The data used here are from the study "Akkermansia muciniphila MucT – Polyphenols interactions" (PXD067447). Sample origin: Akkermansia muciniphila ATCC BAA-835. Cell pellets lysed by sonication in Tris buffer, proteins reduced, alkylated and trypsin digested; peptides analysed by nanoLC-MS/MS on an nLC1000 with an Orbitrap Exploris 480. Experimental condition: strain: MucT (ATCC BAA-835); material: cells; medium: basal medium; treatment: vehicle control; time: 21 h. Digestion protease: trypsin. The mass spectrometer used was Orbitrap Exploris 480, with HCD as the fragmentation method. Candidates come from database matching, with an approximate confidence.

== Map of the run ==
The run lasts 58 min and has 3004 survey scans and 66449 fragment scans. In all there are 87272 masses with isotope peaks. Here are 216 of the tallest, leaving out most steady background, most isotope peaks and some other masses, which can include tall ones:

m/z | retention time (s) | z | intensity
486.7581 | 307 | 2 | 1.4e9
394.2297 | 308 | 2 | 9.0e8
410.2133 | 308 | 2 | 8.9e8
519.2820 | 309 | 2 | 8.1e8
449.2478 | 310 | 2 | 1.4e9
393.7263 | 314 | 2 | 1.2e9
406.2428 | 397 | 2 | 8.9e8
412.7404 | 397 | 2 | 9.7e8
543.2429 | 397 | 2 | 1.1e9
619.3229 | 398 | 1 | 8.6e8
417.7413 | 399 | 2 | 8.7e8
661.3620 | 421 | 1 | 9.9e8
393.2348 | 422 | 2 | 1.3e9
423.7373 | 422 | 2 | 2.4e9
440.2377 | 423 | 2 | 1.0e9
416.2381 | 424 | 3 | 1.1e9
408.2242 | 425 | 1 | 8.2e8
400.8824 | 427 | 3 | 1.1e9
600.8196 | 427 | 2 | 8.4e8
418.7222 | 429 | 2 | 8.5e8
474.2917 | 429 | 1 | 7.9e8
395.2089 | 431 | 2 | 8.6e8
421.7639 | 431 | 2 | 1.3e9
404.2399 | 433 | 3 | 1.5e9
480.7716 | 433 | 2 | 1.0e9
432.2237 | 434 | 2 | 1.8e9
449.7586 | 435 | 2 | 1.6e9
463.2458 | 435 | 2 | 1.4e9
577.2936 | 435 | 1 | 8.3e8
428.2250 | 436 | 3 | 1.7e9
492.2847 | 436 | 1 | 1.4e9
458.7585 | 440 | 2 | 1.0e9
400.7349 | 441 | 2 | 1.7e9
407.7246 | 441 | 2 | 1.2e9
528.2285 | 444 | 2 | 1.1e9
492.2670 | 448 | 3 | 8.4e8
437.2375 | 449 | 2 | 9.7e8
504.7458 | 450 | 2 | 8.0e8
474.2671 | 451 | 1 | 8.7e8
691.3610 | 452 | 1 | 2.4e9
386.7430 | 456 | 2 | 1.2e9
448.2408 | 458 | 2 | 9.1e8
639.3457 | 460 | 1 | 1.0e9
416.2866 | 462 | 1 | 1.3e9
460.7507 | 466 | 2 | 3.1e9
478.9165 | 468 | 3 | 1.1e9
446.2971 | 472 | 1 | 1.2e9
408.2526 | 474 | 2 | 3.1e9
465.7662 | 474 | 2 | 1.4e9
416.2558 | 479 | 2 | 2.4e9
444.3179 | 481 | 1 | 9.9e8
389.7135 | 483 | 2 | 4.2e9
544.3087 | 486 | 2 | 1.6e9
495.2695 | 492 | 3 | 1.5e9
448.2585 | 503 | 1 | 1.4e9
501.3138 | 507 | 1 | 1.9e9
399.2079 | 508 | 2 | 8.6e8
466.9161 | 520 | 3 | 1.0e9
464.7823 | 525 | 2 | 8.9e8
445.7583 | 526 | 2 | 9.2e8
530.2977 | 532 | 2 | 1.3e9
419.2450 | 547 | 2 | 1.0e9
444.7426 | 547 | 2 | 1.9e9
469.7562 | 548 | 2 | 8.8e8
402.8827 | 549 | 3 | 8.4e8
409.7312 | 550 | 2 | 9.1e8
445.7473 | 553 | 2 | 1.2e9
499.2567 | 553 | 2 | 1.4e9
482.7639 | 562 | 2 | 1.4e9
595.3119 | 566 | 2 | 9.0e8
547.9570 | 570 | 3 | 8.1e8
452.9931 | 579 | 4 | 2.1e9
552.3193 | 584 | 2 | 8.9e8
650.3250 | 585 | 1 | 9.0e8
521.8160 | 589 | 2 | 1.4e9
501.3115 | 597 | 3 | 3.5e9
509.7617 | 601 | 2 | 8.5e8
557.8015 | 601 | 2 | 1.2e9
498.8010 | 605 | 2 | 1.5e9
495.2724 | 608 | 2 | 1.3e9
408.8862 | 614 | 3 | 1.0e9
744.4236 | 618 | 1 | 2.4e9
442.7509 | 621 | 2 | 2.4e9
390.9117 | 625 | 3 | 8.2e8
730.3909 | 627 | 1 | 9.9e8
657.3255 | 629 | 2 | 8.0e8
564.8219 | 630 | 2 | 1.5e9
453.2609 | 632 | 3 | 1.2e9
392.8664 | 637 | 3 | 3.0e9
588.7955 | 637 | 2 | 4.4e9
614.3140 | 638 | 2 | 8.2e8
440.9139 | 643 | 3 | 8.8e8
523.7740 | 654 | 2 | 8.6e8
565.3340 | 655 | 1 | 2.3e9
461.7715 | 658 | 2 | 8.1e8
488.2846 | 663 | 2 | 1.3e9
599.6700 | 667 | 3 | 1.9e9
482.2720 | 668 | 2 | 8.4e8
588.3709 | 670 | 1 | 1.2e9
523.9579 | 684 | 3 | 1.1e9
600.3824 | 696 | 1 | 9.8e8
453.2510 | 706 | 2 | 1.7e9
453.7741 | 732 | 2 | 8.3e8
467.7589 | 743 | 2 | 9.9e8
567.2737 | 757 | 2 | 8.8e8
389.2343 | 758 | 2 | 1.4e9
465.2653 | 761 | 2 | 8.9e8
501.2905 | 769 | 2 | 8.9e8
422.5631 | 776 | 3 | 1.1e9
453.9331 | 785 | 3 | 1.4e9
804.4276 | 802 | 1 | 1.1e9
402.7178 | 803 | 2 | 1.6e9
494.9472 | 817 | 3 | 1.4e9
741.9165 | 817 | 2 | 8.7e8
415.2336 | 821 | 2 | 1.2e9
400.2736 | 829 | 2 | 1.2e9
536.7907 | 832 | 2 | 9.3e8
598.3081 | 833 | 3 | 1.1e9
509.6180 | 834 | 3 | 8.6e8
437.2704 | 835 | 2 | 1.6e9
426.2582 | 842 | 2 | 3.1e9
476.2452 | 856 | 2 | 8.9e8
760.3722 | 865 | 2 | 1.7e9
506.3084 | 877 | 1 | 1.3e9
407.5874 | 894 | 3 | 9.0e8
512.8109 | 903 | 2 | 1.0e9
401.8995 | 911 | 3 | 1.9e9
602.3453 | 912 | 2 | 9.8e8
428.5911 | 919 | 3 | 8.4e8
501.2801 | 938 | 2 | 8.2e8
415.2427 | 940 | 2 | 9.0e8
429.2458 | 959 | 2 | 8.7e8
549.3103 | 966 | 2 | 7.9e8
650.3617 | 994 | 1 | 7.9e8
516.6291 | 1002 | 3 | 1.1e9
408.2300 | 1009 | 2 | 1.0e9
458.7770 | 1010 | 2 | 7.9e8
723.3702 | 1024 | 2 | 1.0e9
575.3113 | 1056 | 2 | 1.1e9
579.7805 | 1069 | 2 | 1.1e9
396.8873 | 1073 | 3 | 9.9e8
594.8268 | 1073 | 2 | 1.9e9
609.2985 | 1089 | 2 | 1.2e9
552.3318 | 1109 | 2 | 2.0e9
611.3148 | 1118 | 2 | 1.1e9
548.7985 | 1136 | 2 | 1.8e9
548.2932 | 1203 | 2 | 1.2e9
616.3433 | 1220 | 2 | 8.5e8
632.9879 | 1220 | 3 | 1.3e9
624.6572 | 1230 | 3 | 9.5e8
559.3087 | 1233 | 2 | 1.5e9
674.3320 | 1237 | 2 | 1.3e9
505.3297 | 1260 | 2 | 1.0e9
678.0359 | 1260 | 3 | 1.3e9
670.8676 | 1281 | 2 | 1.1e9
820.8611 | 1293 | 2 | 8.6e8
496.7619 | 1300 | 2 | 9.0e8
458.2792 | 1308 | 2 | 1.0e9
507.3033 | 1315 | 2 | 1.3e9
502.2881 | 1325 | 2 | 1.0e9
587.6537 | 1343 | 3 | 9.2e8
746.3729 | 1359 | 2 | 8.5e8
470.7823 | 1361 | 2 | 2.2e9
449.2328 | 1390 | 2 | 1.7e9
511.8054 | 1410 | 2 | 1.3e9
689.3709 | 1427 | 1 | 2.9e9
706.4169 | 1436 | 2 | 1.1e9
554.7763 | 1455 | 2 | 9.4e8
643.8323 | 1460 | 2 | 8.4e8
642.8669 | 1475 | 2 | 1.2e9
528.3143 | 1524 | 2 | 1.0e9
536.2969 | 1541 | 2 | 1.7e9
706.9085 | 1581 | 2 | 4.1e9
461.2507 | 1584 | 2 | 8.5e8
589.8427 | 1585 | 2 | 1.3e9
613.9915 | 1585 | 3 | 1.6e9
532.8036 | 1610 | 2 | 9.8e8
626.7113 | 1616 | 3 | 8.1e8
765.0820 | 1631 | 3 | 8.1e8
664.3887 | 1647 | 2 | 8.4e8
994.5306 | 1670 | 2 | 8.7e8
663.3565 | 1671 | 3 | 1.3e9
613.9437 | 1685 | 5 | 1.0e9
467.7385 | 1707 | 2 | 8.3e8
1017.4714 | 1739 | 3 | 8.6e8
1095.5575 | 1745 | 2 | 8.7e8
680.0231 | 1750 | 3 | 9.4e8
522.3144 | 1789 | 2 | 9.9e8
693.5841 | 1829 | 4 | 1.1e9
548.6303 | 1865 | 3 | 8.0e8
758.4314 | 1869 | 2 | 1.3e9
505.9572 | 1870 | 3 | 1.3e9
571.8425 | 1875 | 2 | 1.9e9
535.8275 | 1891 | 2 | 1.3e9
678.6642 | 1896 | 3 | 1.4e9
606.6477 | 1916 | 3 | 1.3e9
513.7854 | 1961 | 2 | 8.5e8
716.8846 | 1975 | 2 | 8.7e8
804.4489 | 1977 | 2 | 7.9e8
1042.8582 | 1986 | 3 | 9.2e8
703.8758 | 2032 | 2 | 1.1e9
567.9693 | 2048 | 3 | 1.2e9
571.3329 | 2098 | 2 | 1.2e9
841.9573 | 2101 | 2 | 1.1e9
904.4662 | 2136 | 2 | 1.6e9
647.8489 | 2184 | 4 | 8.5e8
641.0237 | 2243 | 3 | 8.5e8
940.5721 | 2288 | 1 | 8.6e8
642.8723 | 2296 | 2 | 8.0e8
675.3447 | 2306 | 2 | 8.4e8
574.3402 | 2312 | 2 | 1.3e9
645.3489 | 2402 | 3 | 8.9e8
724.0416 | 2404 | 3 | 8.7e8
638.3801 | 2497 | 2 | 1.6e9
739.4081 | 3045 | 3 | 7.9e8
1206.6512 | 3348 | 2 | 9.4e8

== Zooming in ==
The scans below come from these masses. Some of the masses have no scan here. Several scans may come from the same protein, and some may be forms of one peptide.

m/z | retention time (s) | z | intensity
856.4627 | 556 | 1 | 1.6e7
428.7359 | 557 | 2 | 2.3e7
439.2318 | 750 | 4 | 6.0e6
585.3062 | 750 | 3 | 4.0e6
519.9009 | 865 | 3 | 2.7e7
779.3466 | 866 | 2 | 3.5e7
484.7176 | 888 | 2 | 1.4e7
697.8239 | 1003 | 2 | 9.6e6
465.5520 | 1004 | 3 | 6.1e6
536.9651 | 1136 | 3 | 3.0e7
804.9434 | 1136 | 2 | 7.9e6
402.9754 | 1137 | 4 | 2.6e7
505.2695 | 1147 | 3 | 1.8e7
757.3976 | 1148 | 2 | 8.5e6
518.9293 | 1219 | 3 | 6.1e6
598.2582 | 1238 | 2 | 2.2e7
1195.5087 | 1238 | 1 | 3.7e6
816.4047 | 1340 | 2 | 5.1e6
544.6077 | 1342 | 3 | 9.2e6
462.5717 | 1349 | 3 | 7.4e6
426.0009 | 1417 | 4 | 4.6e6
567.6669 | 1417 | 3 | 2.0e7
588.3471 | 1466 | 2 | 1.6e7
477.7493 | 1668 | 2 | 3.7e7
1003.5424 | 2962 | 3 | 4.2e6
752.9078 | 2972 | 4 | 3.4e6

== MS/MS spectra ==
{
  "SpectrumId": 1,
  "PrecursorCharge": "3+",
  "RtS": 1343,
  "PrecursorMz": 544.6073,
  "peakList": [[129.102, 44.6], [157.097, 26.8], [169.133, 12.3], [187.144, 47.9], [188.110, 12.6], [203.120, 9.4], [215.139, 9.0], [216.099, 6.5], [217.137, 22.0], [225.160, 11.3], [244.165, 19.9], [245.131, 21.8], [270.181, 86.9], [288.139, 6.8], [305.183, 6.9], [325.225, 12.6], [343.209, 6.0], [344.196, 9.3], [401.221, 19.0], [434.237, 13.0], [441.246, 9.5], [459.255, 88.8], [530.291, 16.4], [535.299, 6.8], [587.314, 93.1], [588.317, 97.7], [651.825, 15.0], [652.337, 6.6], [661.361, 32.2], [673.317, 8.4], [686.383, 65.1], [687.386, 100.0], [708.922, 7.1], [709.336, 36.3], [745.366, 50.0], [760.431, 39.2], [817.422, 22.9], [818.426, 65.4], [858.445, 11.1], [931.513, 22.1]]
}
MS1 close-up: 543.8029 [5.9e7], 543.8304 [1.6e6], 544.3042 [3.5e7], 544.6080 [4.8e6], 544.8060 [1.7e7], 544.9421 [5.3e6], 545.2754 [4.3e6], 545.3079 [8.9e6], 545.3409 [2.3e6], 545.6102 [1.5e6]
Top hit: TLDSGGDKLPCEQLR
Assignment confidence: 90%
Interpreted peaks: y6 (745.366) | y7 (858.445) | y12^2 (651.825) | y13^2 (709.336) | b2 (215.139) | a2 (187.144)
Probable co-eluting peptide: GVLMVGAPGTGK, 2+, precursor 543.80. Ions: b2 (157.097) | b3 (270.181) | y3 (305.183) | b4 (401.221) | y5 (459.255) | y6 (530.291) | y7 (587.314) | y8 (686.383) | y9 (817.422)

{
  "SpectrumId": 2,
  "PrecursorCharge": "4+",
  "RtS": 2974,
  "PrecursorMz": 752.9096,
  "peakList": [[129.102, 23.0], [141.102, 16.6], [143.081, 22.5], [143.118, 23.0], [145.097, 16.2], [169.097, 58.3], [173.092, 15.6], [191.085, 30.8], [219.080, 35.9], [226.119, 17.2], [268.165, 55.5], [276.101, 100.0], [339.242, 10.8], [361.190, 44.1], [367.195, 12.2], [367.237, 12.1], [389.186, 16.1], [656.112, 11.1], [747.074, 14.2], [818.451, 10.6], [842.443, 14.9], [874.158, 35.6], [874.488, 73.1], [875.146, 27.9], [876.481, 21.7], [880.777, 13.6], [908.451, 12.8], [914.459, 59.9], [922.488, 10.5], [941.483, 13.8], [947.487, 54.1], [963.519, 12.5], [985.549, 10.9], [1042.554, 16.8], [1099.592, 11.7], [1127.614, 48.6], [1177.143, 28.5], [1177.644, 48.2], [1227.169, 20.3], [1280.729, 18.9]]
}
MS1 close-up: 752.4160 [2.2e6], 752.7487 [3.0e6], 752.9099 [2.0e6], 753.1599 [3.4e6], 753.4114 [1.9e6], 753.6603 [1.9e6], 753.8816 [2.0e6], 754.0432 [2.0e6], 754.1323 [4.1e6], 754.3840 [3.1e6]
Top hit: SMGIPAVVGLDQALLKVESHSPAILDGYK
Assignment confidence: 90%
Interpreted peaks: y3 (367.195) | y8 (876.481) | y9 (963.519) | y19^2 (1042.554) | y21^2 (1127.614) | y22^2 (1177.143) | y25^3 (874.158) | b2 (219.080) | b3 (276.101) | b4 (389.186) | y1-18 (129.102) | a2 (191.085) | a4 (361.190) | GIP internal (268.165) | PAVV internal (367.237) | y25^3 isotope (874.488) | y22^2 isotope (1177.644)

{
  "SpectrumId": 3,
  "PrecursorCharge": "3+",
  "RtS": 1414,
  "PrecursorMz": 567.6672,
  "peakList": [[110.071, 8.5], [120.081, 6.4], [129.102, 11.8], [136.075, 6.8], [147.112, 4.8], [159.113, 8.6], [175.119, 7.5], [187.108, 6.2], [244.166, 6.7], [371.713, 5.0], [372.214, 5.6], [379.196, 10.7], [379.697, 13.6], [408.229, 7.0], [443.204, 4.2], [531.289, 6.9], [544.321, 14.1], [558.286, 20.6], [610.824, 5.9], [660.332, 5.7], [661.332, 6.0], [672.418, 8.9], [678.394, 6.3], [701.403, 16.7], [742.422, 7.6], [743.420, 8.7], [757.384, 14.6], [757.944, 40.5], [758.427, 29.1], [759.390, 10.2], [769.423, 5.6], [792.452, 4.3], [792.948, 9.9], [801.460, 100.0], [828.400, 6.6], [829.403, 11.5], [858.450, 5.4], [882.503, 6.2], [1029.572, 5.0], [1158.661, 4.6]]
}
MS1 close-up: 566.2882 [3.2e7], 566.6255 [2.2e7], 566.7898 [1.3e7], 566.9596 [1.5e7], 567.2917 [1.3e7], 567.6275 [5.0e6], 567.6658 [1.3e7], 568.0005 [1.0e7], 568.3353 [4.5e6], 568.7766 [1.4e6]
Top hit: VSLSRPELFKQQLR
Assignment confidence: 99%
Interpreted peaks: y1 (175.119) | y4 (544.321) | y5 (672.418) | y9 (1158.661) | y11^2 (701.403) | y12^2 (757.944) | y13^2 (801.460) | b2 (187.108) | b7 (769.423) | b8 (882.503) | b9 (1029.572) | y13-18^2 (792.452) | y13-17^2 (792.948) | a2 (159.113) | imm F (120.081)
Probable co-eluting peptide: AYAHITGGGLPENLER, 3+, precursor 566.62. Ions: b4 (443.204) | y4 (531.289) | y5 (660.332) | y6 (757.384) | b9 (828.400)

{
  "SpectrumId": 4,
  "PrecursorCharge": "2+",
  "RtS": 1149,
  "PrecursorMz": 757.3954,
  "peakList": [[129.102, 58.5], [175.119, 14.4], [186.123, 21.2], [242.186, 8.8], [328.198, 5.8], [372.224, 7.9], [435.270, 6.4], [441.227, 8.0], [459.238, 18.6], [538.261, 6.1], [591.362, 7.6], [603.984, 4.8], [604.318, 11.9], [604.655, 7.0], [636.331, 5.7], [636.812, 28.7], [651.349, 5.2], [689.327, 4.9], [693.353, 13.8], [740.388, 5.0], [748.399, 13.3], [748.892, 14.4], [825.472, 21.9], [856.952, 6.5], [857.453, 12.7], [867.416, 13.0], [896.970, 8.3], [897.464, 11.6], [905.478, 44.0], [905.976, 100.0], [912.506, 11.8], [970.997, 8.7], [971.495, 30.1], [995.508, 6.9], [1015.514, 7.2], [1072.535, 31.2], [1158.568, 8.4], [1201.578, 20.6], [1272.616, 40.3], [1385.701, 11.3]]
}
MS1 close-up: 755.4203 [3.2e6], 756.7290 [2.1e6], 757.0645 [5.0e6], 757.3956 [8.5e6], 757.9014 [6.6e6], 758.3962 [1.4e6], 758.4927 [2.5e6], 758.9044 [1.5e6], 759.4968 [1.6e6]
Top hit: KLAEGCSPHGVIFR
Assignment confidence: 90%
Interpreted peaks: y1 (175.119) | y3 (435.270) | y5 (591.362) | y7 (825.472) | y8 (912.506) | y9 (1015.514) | y10 (1072.535) | y11 (1201.578) | y12 (1272.616) | y12^2 (636.812) | y13 (1385.701) | y13^2 (693.353) | b2 (242.186) | b7 (689.327) | prec-18^2 (748.399) | prec-17^2 (748.892)

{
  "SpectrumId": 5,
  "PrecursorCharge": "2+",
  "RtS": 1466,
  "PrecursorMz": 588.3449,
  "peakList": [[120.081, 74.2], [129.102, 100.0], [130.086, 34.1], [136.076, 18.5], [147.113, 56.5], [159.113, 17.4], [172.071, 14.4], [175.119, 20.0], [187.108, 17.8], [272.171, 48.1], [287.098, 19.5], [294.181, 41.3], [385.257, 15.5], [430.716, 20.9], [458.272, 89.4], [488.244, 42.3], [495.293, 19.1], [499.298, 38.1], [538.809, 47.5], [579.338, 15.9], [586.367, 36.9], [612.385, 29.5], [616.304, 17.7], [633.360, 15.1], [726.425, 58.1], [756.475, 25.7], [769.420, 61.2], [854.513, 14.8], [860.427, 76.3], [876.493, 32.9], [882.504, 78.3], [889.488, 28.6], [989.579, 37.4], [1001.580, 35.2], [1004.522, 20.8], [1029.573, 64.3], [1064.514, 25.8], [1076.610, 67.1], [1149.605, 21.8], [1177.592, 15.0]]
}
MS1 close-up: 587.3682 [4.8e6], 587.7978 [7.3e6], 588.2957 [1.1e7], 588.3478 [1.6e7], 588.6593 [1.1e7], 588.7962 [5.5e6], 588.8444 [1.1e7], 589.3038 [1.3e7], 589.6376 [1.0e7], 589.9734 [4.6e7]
Compared with scan 3, the neutral mass is about 525.30 Da lighter. The peaks in common include that scan's b2, b7, b8 and b9. Moved by the same mass, divided by the ion's charge: that scan's y5 to 147.113 (y1 here), y9 to 633.360 (y5 here), y12^2 to 495.293 (y8^2 here), y13^2 to 538.809 (y9^2 here).
Top hit: VSLSRPELFK
Assignment confidence: 99%
Interpreted peaks: y1 (147.113) | y2 (294.181) | y5 (633.360) | y7 (876.493) | y8 (989.579) | y8^2 (495.293) | y9 (1076.610) | y9^2 (538.809) | b2 (187.108) | b7 (769.420) | b8 (882.504) | b9 (1029.573) | y1-18 (129.102) | y1-17 (130.086) | a2 (159.113) | a8 (854.513) | a9 (1001.580) | prec-18^2 (579.338) | imm F (120.081)
Probable co-eluting peptide: VRFPESSGFGIKPVSR, 3+, precursor 588.33. Ions: y1 (175.119) | y4 (458.272) | y5 (586.367) | y7 (756.475) | b8 (860.427) | b10 (1064.514)

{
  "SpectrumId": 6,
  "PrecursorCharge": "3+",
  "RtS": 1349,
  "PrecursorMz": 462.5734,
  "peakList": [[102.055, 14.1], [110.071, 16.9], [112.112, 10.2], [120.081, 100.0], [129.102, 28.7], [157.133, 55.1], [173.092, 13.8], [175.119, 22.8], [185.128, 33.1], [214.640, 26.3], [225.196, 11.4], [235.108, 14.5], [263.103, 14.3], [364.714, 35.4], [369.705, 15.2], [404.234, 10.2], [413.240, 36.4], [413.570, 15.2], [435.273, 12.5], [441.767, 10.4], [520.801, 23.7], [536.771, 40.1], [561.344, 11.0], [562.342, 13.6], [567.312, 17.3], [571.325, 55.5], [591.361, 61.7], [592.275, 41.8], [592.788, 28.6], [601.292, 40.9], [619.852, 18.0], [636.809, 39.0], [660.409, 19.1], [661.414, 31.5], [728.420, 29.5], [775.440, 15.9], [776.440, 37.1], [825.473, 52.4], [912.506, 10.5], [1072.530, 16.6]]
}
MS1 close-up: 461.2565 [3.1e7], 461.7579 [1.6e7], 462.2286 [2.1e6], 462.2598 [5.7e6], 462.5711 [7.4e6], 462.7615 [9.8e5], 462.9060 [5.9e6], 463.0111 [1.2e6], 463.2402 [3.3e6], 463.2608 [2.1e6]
Against scan 4, the neutral mass is about 128.08 Da lighter. Shared peaks include scan 4's y1, y3, y5, y7, y8, y10 and y12^2.
Top hit: LAEGCSPHGVIFR
Assignment confidence: 99%
Interpreted peaks: y1 (175.119) | y3 (435.273) | y5 (591.361) | y6 (728.420) | y6^2 (364.714) | y7 (825.473) | y7^2 (413.240) | y8 (912.506) | y10 (1072.530) | y10^2 (536.771) | y11^2 (601.292) | y12^2 (636.809) | b2 (185.128) | a2 (157.133) | imm E (102.055) | imm H (110.071) | imm F (120.081)

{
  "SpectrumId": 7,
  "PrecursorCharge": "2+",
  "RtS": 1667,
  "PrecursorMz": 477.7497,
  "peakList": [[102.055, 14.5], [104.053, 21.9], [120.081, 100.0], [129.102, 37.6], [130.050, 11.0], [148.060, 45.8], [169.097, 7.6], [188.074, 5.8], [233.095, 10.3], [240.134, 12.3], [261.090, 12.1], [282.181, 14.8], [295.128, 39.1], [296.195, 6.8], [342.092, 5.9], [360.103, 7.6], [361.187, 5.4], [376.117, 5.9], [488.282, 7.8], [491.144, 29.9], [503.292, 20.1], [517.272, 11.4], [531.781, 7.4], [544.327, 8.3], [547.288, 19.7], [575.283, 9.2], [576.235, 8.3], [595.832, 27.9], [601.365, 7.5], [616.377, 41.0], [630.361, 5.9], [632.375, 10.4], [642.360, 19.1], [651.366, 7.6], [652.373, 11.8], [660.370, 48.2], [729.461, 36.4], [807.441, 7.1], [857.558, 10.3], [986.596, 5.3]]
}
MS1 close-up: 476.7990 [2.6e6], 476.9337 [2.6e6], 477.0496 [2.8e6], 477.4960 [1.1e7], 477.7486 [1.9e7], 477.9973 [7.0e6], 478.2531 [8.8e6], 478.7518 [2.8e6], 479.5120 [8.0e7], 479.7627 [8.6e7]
Top hit: KSYPALFE
Assignment confidence: 90%
Interpreted peaks: y1 (148.060) | y2 (295.128) | b5 (547.288) | b6 (660.370) | b7 (807.441) | y1-18 (130.050) | b3-18 (361.187) | b6-18 (642.360) | a6 (632.375) | PA internal (169.097) | PAL internal (282.181) | imm E (102.055) | imm F (120.081)
Probable co-eluting peptide: MEDDIICTEKIIAERK, 4+, precursor 477.50. Ions: b2 (261.090) | b3 (376.117) | b4 (491.144) | y4 (503.292) | y5 (616.377) | y6 (729.461) | y7 (857.558) | y8 (986.596)

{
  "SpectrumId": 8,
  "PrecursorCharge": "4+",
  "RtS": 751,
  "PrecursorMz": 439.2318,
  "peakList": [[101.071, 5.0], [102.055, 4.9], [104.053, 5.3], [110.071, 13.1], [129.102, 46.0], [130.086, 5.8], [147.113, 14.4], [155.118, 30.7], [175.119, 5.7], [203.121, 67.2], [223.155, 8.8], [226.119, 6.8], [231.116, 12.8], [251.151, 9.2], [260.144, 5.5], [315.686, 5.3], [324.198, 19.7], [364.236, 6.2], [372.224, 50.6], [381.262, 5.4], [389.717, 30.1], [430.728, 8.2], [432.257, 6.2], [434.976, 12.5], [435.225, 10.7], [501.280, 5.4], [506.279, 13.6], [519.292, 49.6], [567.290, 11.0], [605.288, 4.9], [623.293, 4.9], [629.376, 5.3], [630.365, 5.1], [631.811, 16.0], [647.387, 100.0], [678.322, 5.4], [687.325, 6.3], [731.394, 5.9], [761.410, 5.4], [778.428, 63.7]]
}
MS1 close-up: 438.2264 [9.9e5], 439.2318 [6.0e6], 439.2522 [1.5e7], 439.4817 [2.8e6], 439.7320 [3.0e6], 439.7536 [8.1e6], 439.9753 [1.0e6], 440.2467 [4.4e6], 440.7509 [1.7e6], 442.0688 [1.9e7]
Top hit: HILQEC[Propionamide]REELERK
Assignment confidence: 70%
Interpreted peaks: y1 (147.113) | y3 (432.257) | y8^2 (567.290) | y9^2 (631.811) | b2 (251.151) | b3 (364.236) | b9^2 (605.288) | y1-18 (129.102) | y1-17 (130.086) | y9-17^2 (623.293) | y10-17^2 (687.325) | a2 (223.155) | prec-17^4 (434.976) | imm Q (101.071) | imm E (102.055) | imm H (110.071) | prec-17^4 isotope (435.225)

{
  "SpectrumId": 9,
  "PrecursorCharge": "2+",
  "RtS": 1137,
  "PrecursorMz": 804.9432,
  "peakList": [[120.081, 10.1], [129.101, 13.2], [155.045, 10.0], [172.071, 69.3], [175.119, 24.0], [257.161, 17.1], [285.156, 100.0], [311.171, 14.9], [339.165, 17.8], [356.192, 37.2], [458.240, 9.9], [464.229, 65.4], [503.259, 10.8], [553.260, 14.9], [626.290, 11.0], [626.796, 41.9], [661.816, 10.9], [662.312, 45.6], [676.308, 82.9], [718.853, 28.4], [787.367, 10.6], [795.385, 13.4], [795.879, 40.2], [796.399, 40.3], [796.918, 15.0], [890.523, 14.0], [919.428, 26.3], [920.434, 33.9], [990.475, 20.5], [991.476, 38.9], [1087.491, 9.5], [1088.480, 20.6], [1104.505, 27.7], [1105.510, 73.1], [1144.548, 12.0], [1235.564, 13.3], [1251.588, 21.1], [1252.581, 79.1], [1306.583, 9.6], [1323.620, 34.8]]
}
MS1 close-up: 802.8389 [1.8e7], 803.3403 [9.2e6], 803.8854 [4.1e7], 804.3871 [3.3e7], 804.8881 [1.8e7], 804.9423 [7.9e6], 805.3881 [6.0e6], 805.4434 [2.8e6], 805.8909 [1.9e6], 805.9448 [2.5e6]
Top hit: VANMFRPTHPAVIR
Assignment confidence: 60%
Interpreted peaks: y1 (175.119) | y8 (890.523) | b3 (285.156) | a3 (257.161) | imm F (120.081)
Probable co-eluting peptide: GNLAFNADKPDGTMR, 2+, precursor 803.88. Ions: b2 (172.071) | b4 (356.192) | y4 (464.229) | b5 (503.259) | y6 (676.308) | y8 (919.428) | y10 (1104.505)

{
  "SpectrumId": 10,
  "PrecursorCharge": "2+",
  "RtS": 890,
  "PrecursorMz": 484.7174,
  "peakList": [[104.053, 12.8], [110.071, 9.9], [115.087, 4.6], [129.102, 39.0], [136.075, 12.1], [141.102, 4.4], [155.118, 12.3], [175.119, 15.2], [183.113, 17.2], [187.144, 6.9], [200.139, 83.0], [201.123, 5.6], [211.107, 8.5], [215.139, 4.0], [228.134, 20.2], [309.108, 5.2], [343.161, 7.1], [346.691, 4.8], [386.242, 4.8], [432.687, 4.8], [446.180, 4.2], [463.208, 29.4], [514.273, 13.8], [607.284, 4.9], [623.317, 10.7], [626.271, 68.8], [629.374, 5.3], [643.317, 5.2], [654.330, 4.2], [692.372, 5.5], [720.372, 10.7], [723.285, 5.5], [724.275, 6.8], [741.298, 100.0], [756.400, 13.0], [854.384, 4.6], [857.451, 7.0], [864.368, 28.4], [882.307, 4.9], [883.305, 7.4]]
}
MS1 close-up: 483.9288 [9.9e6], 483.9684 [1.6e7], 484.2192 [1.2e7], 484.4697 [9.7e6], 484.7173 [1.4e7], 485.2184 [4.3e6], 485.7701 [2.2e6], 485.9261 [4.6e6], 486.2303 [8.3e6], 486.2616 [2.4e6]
Top hit: NLDYGQCR
Assignment confidence: 99%
Interpreted peaks: y1 (175.119) | y4 (463.208) | y5 (626.271) | y6 (741.298) | y7 (854.384) | b2 (228.134) | b3 (343.161) | y4-17 (446.180) | y6-18 (723.285) | y6-17 (724.275) | b2-17 (211.107) | a2 (200.139) | imm Y (136.075)

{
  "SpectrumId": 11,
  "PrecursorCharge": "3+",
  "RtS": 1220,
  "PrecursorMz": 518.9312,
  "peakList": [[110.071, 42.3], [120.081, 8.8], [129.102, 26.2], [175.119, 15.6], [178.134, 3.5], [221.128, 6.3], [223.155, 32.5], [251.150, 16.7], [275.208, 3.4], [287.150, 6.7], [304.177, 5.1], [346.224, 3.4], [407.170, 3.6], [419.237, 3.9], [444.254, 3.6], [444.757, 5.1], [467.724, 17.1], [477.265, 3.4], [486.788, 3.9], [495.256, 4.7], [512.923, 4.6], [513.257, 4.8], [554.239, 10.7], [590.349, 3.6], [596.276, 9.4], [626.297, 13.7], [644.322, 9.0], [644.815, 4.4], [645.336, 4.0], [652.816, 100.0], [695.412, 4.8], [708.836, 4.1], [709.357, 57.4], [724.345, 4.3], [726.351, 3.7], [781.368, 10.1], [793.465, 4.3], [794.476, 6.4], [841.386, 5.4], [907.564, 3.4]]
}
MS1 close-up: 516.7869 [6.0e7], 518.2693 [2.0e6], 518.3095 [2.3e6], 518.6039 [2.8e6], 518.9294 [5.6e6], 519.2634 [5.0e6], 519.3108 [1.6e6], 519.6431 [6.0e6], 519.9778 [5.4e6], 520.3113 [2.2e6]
Top hit: HILQECREELER
Assignment confidence: 99%
Interpreted peaks: y1 (175.119) | y7^2 (467.724) | y9^2 (596.276) | y10^2 (652.816) | y11^2 (709.357) | b2 (251.150) | b6 (724.345) | b3-18 (346.224) | a2 (223.155) | prec-18^3 (512.923) | prec-17^3 (513.257) | imm H (110.071)

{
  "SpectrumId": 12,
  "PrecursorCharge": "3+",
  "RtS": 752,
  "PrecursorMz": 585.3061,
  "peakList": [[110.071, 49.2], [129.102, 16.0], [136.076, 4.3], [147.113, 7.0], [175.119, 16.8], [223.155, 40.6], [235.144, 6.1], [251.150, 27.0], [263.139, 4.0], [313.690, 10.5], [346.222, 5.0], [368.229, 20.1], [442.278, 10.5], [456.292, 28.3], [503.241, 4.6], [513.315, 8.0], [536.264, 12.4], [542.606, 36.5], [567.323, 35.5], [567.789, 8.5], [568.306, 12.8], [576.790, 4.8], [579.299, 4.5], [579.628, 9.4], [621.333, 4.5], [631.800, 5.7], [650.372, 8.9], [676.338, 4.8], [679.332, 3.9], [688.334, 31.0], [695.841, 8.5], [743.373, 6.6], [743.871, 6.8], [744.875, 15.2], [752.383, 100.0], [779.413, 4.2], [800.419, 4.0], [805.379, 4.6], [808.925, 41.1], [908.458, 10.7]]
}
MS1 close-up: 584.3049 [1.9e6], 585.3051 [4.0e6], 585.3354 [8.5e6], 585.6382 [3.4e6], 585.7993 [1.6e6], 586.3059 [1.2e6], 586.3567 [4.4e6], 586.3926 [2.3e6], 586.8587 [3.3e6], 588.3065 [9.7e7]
Compared with scan 11, this peptide measures about 199.12 Da heavier. Recurring here: that scan's b2. Shifted by that mass, divided by the ion's charge: scan 11's y9^2 to 695.841 (y10^2 here), y10^2 to 752.383 (y11^2 here), y11^2 to 808.925 (y12^2 here).
Top hit: HILQEC[Propionamide]REELERK
Assignment confidence: 65%
Interpreted peaks: y1 (147.113) | y10^2 (695.841) | y11^2 (752.383) | y12^2 (808.925) | b2 (251.150) | b5 (621.333) | y1-18 (129.102) | y11-18^2 (743.373) | y11-17^2 (743.871) | b3-18 (346.222) | a2 (223.155) | prec-18^3 (579.299) | prec-17^3 (579.628) | imm H (110.071)

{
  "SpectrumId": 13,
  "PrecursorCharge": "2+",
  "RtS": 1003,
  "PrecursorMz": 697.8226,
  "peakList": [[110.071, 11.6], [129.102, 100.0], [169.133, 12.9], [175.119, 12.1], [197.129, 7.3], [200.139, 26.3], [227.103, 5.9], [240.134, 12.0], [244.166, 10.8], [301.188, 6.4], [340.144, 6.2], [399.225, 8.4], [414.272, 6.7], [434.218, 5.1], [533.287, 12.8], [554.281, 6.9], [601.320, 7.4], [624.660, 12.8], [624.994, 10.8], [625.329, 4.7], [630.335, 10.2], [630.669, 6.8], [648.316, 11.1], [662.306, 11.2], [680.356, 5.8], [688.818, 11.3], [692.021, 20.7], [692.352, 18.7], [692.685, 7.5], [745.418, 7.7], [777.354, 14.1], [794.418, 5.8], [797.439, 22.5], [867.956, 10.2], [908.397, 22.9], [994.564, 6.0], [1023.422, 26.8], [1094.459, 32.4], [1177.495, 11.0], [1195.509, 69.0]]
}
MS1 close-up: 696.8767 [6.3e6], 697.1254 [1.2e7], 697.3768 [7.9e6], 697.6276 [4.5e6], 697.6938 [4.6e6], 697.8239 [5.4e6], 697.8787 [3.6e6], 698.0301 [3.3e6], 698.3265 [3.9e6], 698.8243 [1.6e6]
Top hit: AKTADMEDVMQR
Assignment confidence: 99%
Interpreted peaks: y1 (175.119) | y3 (434.218) | y4 (533.287) | y5 (648.316) | y6 (777.354) | y7 (908.397) | y8 (1023.422) | y9 (1094.459) | y10 (1195.509) | y11^2 (662.306) | b2 (200.139) | b3 (301.188) | y10-18 (1177.495) | prec-18^2 (688.818)

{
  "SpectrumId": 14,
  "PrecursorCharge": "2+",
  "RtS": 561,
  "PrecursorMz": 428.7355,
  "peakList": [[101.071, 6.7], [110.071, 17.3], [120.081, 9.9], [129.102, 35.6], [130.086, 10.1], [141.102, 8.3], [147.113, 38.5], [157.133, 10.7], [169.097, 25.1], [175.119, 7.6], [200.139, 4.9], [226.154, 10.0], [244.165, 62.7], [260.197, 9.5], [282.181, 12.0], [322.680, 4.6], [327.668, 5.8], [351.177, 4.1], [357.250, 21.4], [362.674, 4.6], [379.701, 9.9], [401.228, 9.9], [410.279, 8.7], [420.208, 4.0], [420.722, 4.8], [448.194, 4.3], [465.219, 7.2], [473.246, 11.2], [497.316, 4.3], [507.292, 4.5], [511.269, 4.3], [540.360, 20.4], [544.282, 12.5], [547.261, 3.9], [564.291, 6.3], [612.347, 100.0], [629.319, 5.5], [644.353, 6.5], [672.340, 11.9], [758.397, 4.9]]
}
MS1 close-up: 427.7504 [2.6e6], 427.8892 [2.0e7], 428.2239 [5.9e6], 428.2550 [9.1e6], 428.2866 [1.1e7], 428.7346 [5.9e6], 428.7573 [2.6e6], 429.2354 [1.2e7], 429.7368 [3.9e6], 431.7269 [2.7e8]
Top hit: ALQAPNSR
Assignment confidence: 90%
Interpreted peaks: y1 (175.119) | y4 (473.246) | y5 (544.282) | y6 (672.340) | y6-18^2 (327.668) | a2 (157.133) | imm Q (101.071)

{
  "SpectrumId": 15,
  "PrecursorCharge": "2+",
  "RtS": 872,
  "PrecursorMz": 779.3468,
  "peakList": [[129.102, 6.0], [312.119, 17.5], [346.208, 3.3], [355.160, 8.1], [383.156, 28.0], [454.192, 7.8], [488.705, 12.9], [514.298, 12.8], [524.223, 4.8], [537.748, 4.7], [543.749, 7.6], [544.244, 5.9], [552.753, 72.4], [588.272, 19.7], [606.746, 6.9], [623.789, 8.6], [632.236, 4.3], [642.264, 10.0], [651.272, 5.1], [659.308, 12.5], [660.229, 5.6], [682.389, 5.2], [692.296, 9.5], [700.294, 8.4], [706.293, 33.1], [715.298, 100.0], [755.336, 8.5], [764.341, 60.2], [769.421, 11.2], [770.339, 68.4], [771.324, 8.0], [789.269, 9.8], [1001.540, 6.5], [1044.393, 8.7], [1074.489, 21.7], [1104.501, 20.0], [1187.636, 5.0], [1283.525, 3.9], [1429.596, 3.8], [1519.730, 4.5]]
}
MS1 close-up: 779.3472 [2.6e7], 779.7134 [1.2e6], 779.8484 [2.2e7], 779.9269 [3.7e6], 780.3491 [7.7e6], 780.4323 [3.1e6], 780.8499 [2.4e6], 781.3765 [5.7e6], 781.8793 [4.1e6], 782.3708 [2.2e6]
Top hit: NLDYGQCRDM[Oxidation]AQK
Assignment confidence: 85%
Interpreted peaks: y3 (346.208) | b10^2 (606.746) | b11 (1283.525) | b11^2 (642.264) | b12^2 (706.293) | y1-18 (129.102) | b9-18^2 (524.223) | prec-18^2 (770.339)

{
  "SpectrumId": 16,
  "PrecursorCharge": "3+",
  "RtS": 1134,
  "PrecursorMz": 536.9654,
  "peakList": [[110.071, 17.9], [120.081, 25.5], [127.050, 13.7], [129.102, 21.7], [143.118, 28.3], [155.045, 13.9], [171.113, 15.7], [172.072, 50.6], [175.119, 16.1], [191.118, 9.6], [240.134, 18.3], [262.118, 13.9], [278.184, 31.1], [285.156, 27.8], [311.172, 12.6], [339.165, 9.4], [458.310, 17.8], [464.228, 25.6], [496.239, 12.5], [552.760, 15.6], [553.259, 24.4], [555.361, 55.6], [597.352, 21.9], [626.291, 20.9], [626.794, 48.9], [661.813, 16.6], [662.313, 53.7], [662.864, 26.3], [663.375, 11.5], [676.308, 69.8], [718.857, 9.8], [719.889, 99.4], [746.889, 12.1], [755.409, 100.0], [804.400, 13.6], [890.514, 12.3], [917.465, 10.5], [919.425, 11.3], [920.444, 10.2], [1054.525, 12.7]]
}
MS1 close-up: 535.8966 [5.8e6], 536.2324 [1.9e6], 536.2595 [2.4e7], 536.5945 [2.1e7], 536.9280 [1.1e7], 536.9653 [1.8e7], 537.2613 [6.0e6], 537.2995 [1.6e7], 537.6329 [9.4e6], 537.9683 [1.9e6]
Top hit: VANMFRPTHPAVIR
Assignment confidence: 99%
Interpreted peaks: y1 (175.119) | y4 (458.310) | y5 (555.361) | y5^2 (278.184) | y8 (890.514) | y10^2 (597.352) | y11^2 (662.864) | y12^2 (719.889) | y13^2 (755.409) | b2 (171.113) | b3 (285.156) | b8 (917.465) | b9 (1054.525) | y13-17^2 (746.889) | a2 (143.118) | imm H (110.071) | imm F (120.081)
Probable co-eluting peptide: GNLAFNADKPDGTMR, 3+, precursor 536.26. Ions: b2 (172.072) | y4 (464.228) | y6 (676.308) | y7 (804.400) | y8 (919.425)

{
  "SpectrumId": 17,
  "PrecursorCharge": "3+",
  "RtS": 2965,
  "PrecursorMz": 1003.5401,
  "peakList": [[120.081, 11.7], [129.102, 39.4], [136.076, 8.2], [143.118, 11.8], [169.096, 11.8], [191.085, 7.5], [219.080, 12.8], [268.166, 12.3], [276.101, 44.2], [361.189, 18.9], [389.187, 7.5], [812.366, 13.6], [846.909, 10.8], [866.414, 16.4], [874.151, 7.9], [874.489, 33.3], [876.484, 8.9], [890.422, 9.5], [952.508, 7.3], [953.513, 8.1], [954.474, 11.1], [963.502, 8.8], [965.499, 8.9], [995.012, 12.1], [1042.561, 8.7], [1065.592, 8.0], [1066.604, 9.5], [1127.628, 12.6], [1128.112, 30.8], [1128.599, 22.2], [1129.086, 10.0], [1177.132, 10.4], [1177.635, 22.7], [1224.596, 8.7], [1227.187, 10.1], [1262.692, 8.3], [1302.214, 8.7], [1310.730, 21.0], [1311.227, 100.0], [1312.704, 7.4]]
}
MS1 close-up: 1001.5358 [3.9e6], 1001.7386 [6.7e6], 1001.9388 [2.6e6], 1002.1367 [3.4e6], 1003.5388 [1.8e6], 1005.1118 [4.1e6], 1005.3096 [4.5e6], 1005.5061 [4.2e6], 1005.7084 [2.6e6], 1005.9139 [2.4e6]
Same neutral mass as scan 2, in a different charge state and at about the same time. Shared peaks include that scan's b2, b3, b4, y8, y9, y19^2, y21^2 and y22^2.
Top hit: SMGIPAVVGLDQALLKVESHSPAILDGYK
Assignment confidence: 90%
Interpreted peaks: y8 (876.484) | y9 (963.502) | y19^2 (1042.561) | y21^2 (1127.628) | y22^2 (1177.132) | y25^2 (1310.730) | b2 (219.080) | b3 (276.101) | b4 (389.187) | y1-18 (129.102) | y25-17^2 (1302.214) | b26-18^2 (1312.704) | a2 (191.085) | a4 (361.189) | GIP internal (268.166) | imm Y (136.076) | y22^2 isotope (1177.635)

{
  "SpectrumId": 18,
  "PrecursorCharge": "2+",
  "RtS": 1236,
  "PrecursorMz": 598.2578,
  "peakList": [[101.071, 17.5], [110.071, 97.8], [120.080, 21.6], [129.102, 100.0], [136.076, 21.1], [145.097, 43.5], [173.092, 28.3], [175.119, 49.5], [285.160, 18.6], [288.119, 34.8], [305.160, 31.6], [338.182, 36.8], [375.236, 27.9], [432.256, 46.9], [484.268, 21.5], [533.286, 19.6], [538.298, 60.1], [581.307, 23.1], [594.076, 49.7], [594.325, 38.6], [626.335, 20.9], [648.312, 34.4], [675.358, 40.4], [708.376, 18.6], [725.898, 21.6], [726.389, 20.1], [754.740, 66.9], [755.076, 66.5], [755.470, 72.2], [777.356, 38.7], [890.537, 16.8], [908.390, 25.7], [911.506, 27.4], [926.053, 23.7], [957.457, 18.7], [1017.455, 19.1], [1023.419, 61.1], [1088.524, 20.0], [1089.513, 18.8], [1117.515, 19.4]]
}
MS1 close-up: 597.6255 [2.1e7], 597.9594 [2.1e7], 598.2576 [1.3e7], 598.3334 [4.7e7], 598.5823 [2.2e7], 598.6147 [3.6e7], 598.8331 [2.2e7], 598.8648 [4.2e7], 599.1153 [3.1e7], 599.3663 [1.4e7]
Against scan 13, this peptide measures about 199.13 Da lighter. Shared peaks include scan 13's y1, y4, y5, y6, y7 and y8.
Top hit: TADMEDVMQR
Assignment confidence: 99%
Interpreted peaks: y1 (175.119) | y4 (533.286) | y5 (648.312) | y6 (777.356) | y7 (908.390) | y8 (1023.419) | b2 (173.092) | b3 (288.119) | a2 (145.097) | imm Q (101.071)

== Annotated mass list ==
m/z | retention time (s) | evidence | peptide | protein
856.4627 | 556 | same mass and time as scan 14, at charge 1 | ALQAPNSR | Phosphoenolpyruvate-protein phosphotransferase (B2UML8)
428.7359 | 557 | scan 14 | ALQAPNSR | Phosphoenolpyruvate-protein phosphotransferase (B2UML8)
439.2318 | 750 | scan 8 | HILQEC[Propionamide]REELERK (uncertain) | Phosphoenolpyruvate-protein phosphotransferase (B2UML8), if the peptide is right
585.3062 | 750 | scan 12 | HILQEC[Propionamide]REELERK (uncertain) | Phosphoenolpyruvate-protein phosphotransferase (B2UML8), if the peptide is right
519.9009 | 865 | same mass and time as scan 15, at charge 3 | NLDYGQCRDM[Oxidation]AQK | Phosphoenolpyruvate-protein phosphotransferase (B2UML8)
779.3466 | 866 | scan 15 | NLDYGQCRDM[Oxidation]AQK | Phosphoenolpyruvate-protein phosphotransferase (B2UML8)
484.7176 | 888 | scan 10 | NLDYGQCR | Phosphoenolpyruvate-protein phosphotransferase (B2UML8)
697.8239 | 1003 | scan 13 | AKTADMEDVMQR | Phosphoenolpyruvate-protein phosphotransferase (B2UML8)
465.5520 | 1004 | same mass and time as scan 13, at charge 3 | AKTADMEDVMQR | Phosphoenolpyruvate-protein phosphotransferase (B2UML8)
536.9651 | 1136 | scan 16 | VANMFRPTHPAVIR | Phosphoenolpyruvate-protein phosphotransferase (B2UML8)
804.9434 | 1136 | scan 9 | VANMFRPTHPAVIR (uncertain) | Phosphoenolpyruvate-protein phosphotransferase (B2UML8), if the peptide is right
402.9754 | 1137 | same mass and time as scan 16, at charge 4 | VANMFRPTHPAVIR | Phosphoenolpyruvate-protein phosphotransferase (B2UML8)
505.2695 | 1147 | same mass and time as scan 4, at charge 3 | KLAEGCSPHGVIFR | Phosphoenolpyruvate-protein phosphotransferase (B2UML8)
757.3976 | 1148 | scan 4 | KLAEGCSPHGVIFR | Phosphoenolpyruvate-protein phosphotransferase (B2UML8)
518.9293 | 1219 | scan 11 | HILQECREELER | Phosphoenolpyruvate-protein phosphotransferase (B2UML8)
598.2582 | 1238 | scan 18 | TADMEDVMQR | Phosphoenolpyruvate-protein phosphotransferase (B2UML8)
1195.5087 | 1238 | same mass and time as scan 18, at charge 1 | TADMEDVMQR | Phosphoenolpyruvate-protein phosphotransferase (B2UML8)
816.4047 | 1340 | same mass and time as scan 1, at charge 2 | TLDSGGDKLPCEQLR | Phosphoenolpyruvate-protein phosphotransferase (B2UML8)
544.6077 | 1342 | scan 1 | TLDSGGDKLPCEQLR | Phosphoenolpyruvate-protein phosphotransferase (B2UML8)
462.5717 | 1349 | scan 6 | LAEGCSPHGVIFR | Phosphoenolpyruvate-protein phosphotransferase (B2UML8)
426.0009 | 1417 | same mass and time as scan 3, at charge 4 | VSLSRPELFKQQLR | Phosphoenolpyruvate-protein phosphotransferase (B2UML8)
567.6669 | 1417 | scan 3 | VSLSRPELFKQQLR | Phosphoenolpyruvate-protein phosphotransferase (B2UML8)
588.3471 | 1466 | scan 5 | VSLSRPELFK | Phosphoenolpyruvate-protein phosphotransferase (B2UML8)
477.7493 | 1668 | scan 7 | KSYPALFE | Phosphoenolpyruvate-protein phosphotransferase (B2UML8)
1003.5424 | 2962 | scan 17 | SMGIPAVVGLDQALLKVESHSPAILDGYK | Phosphoenolpyruvate-protein phosphotransferase (B2UML8)
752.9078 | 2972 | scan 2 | SMGIPAVVGLDQALLKVESHSPAILDGYK | Phosphoenolpyruvate-protein phosphotransferase (B2UML8)

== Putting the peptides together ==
- Scans 1, 2, 3, 4, 5, 6, 7, 10, 11, 13, 14, 15, 16, 17 and 18: 14 peptides of Phosphoenolpyruvate-protein phosphotransferase (Amuc_1756, B2UML8). These scans cover residues 136-147, 208-236, 332-360, 375-388, 418-429, 484-497, 553-573 and 585-592 of its 592 residues. Scans 8, 9 and 12 may belong here too.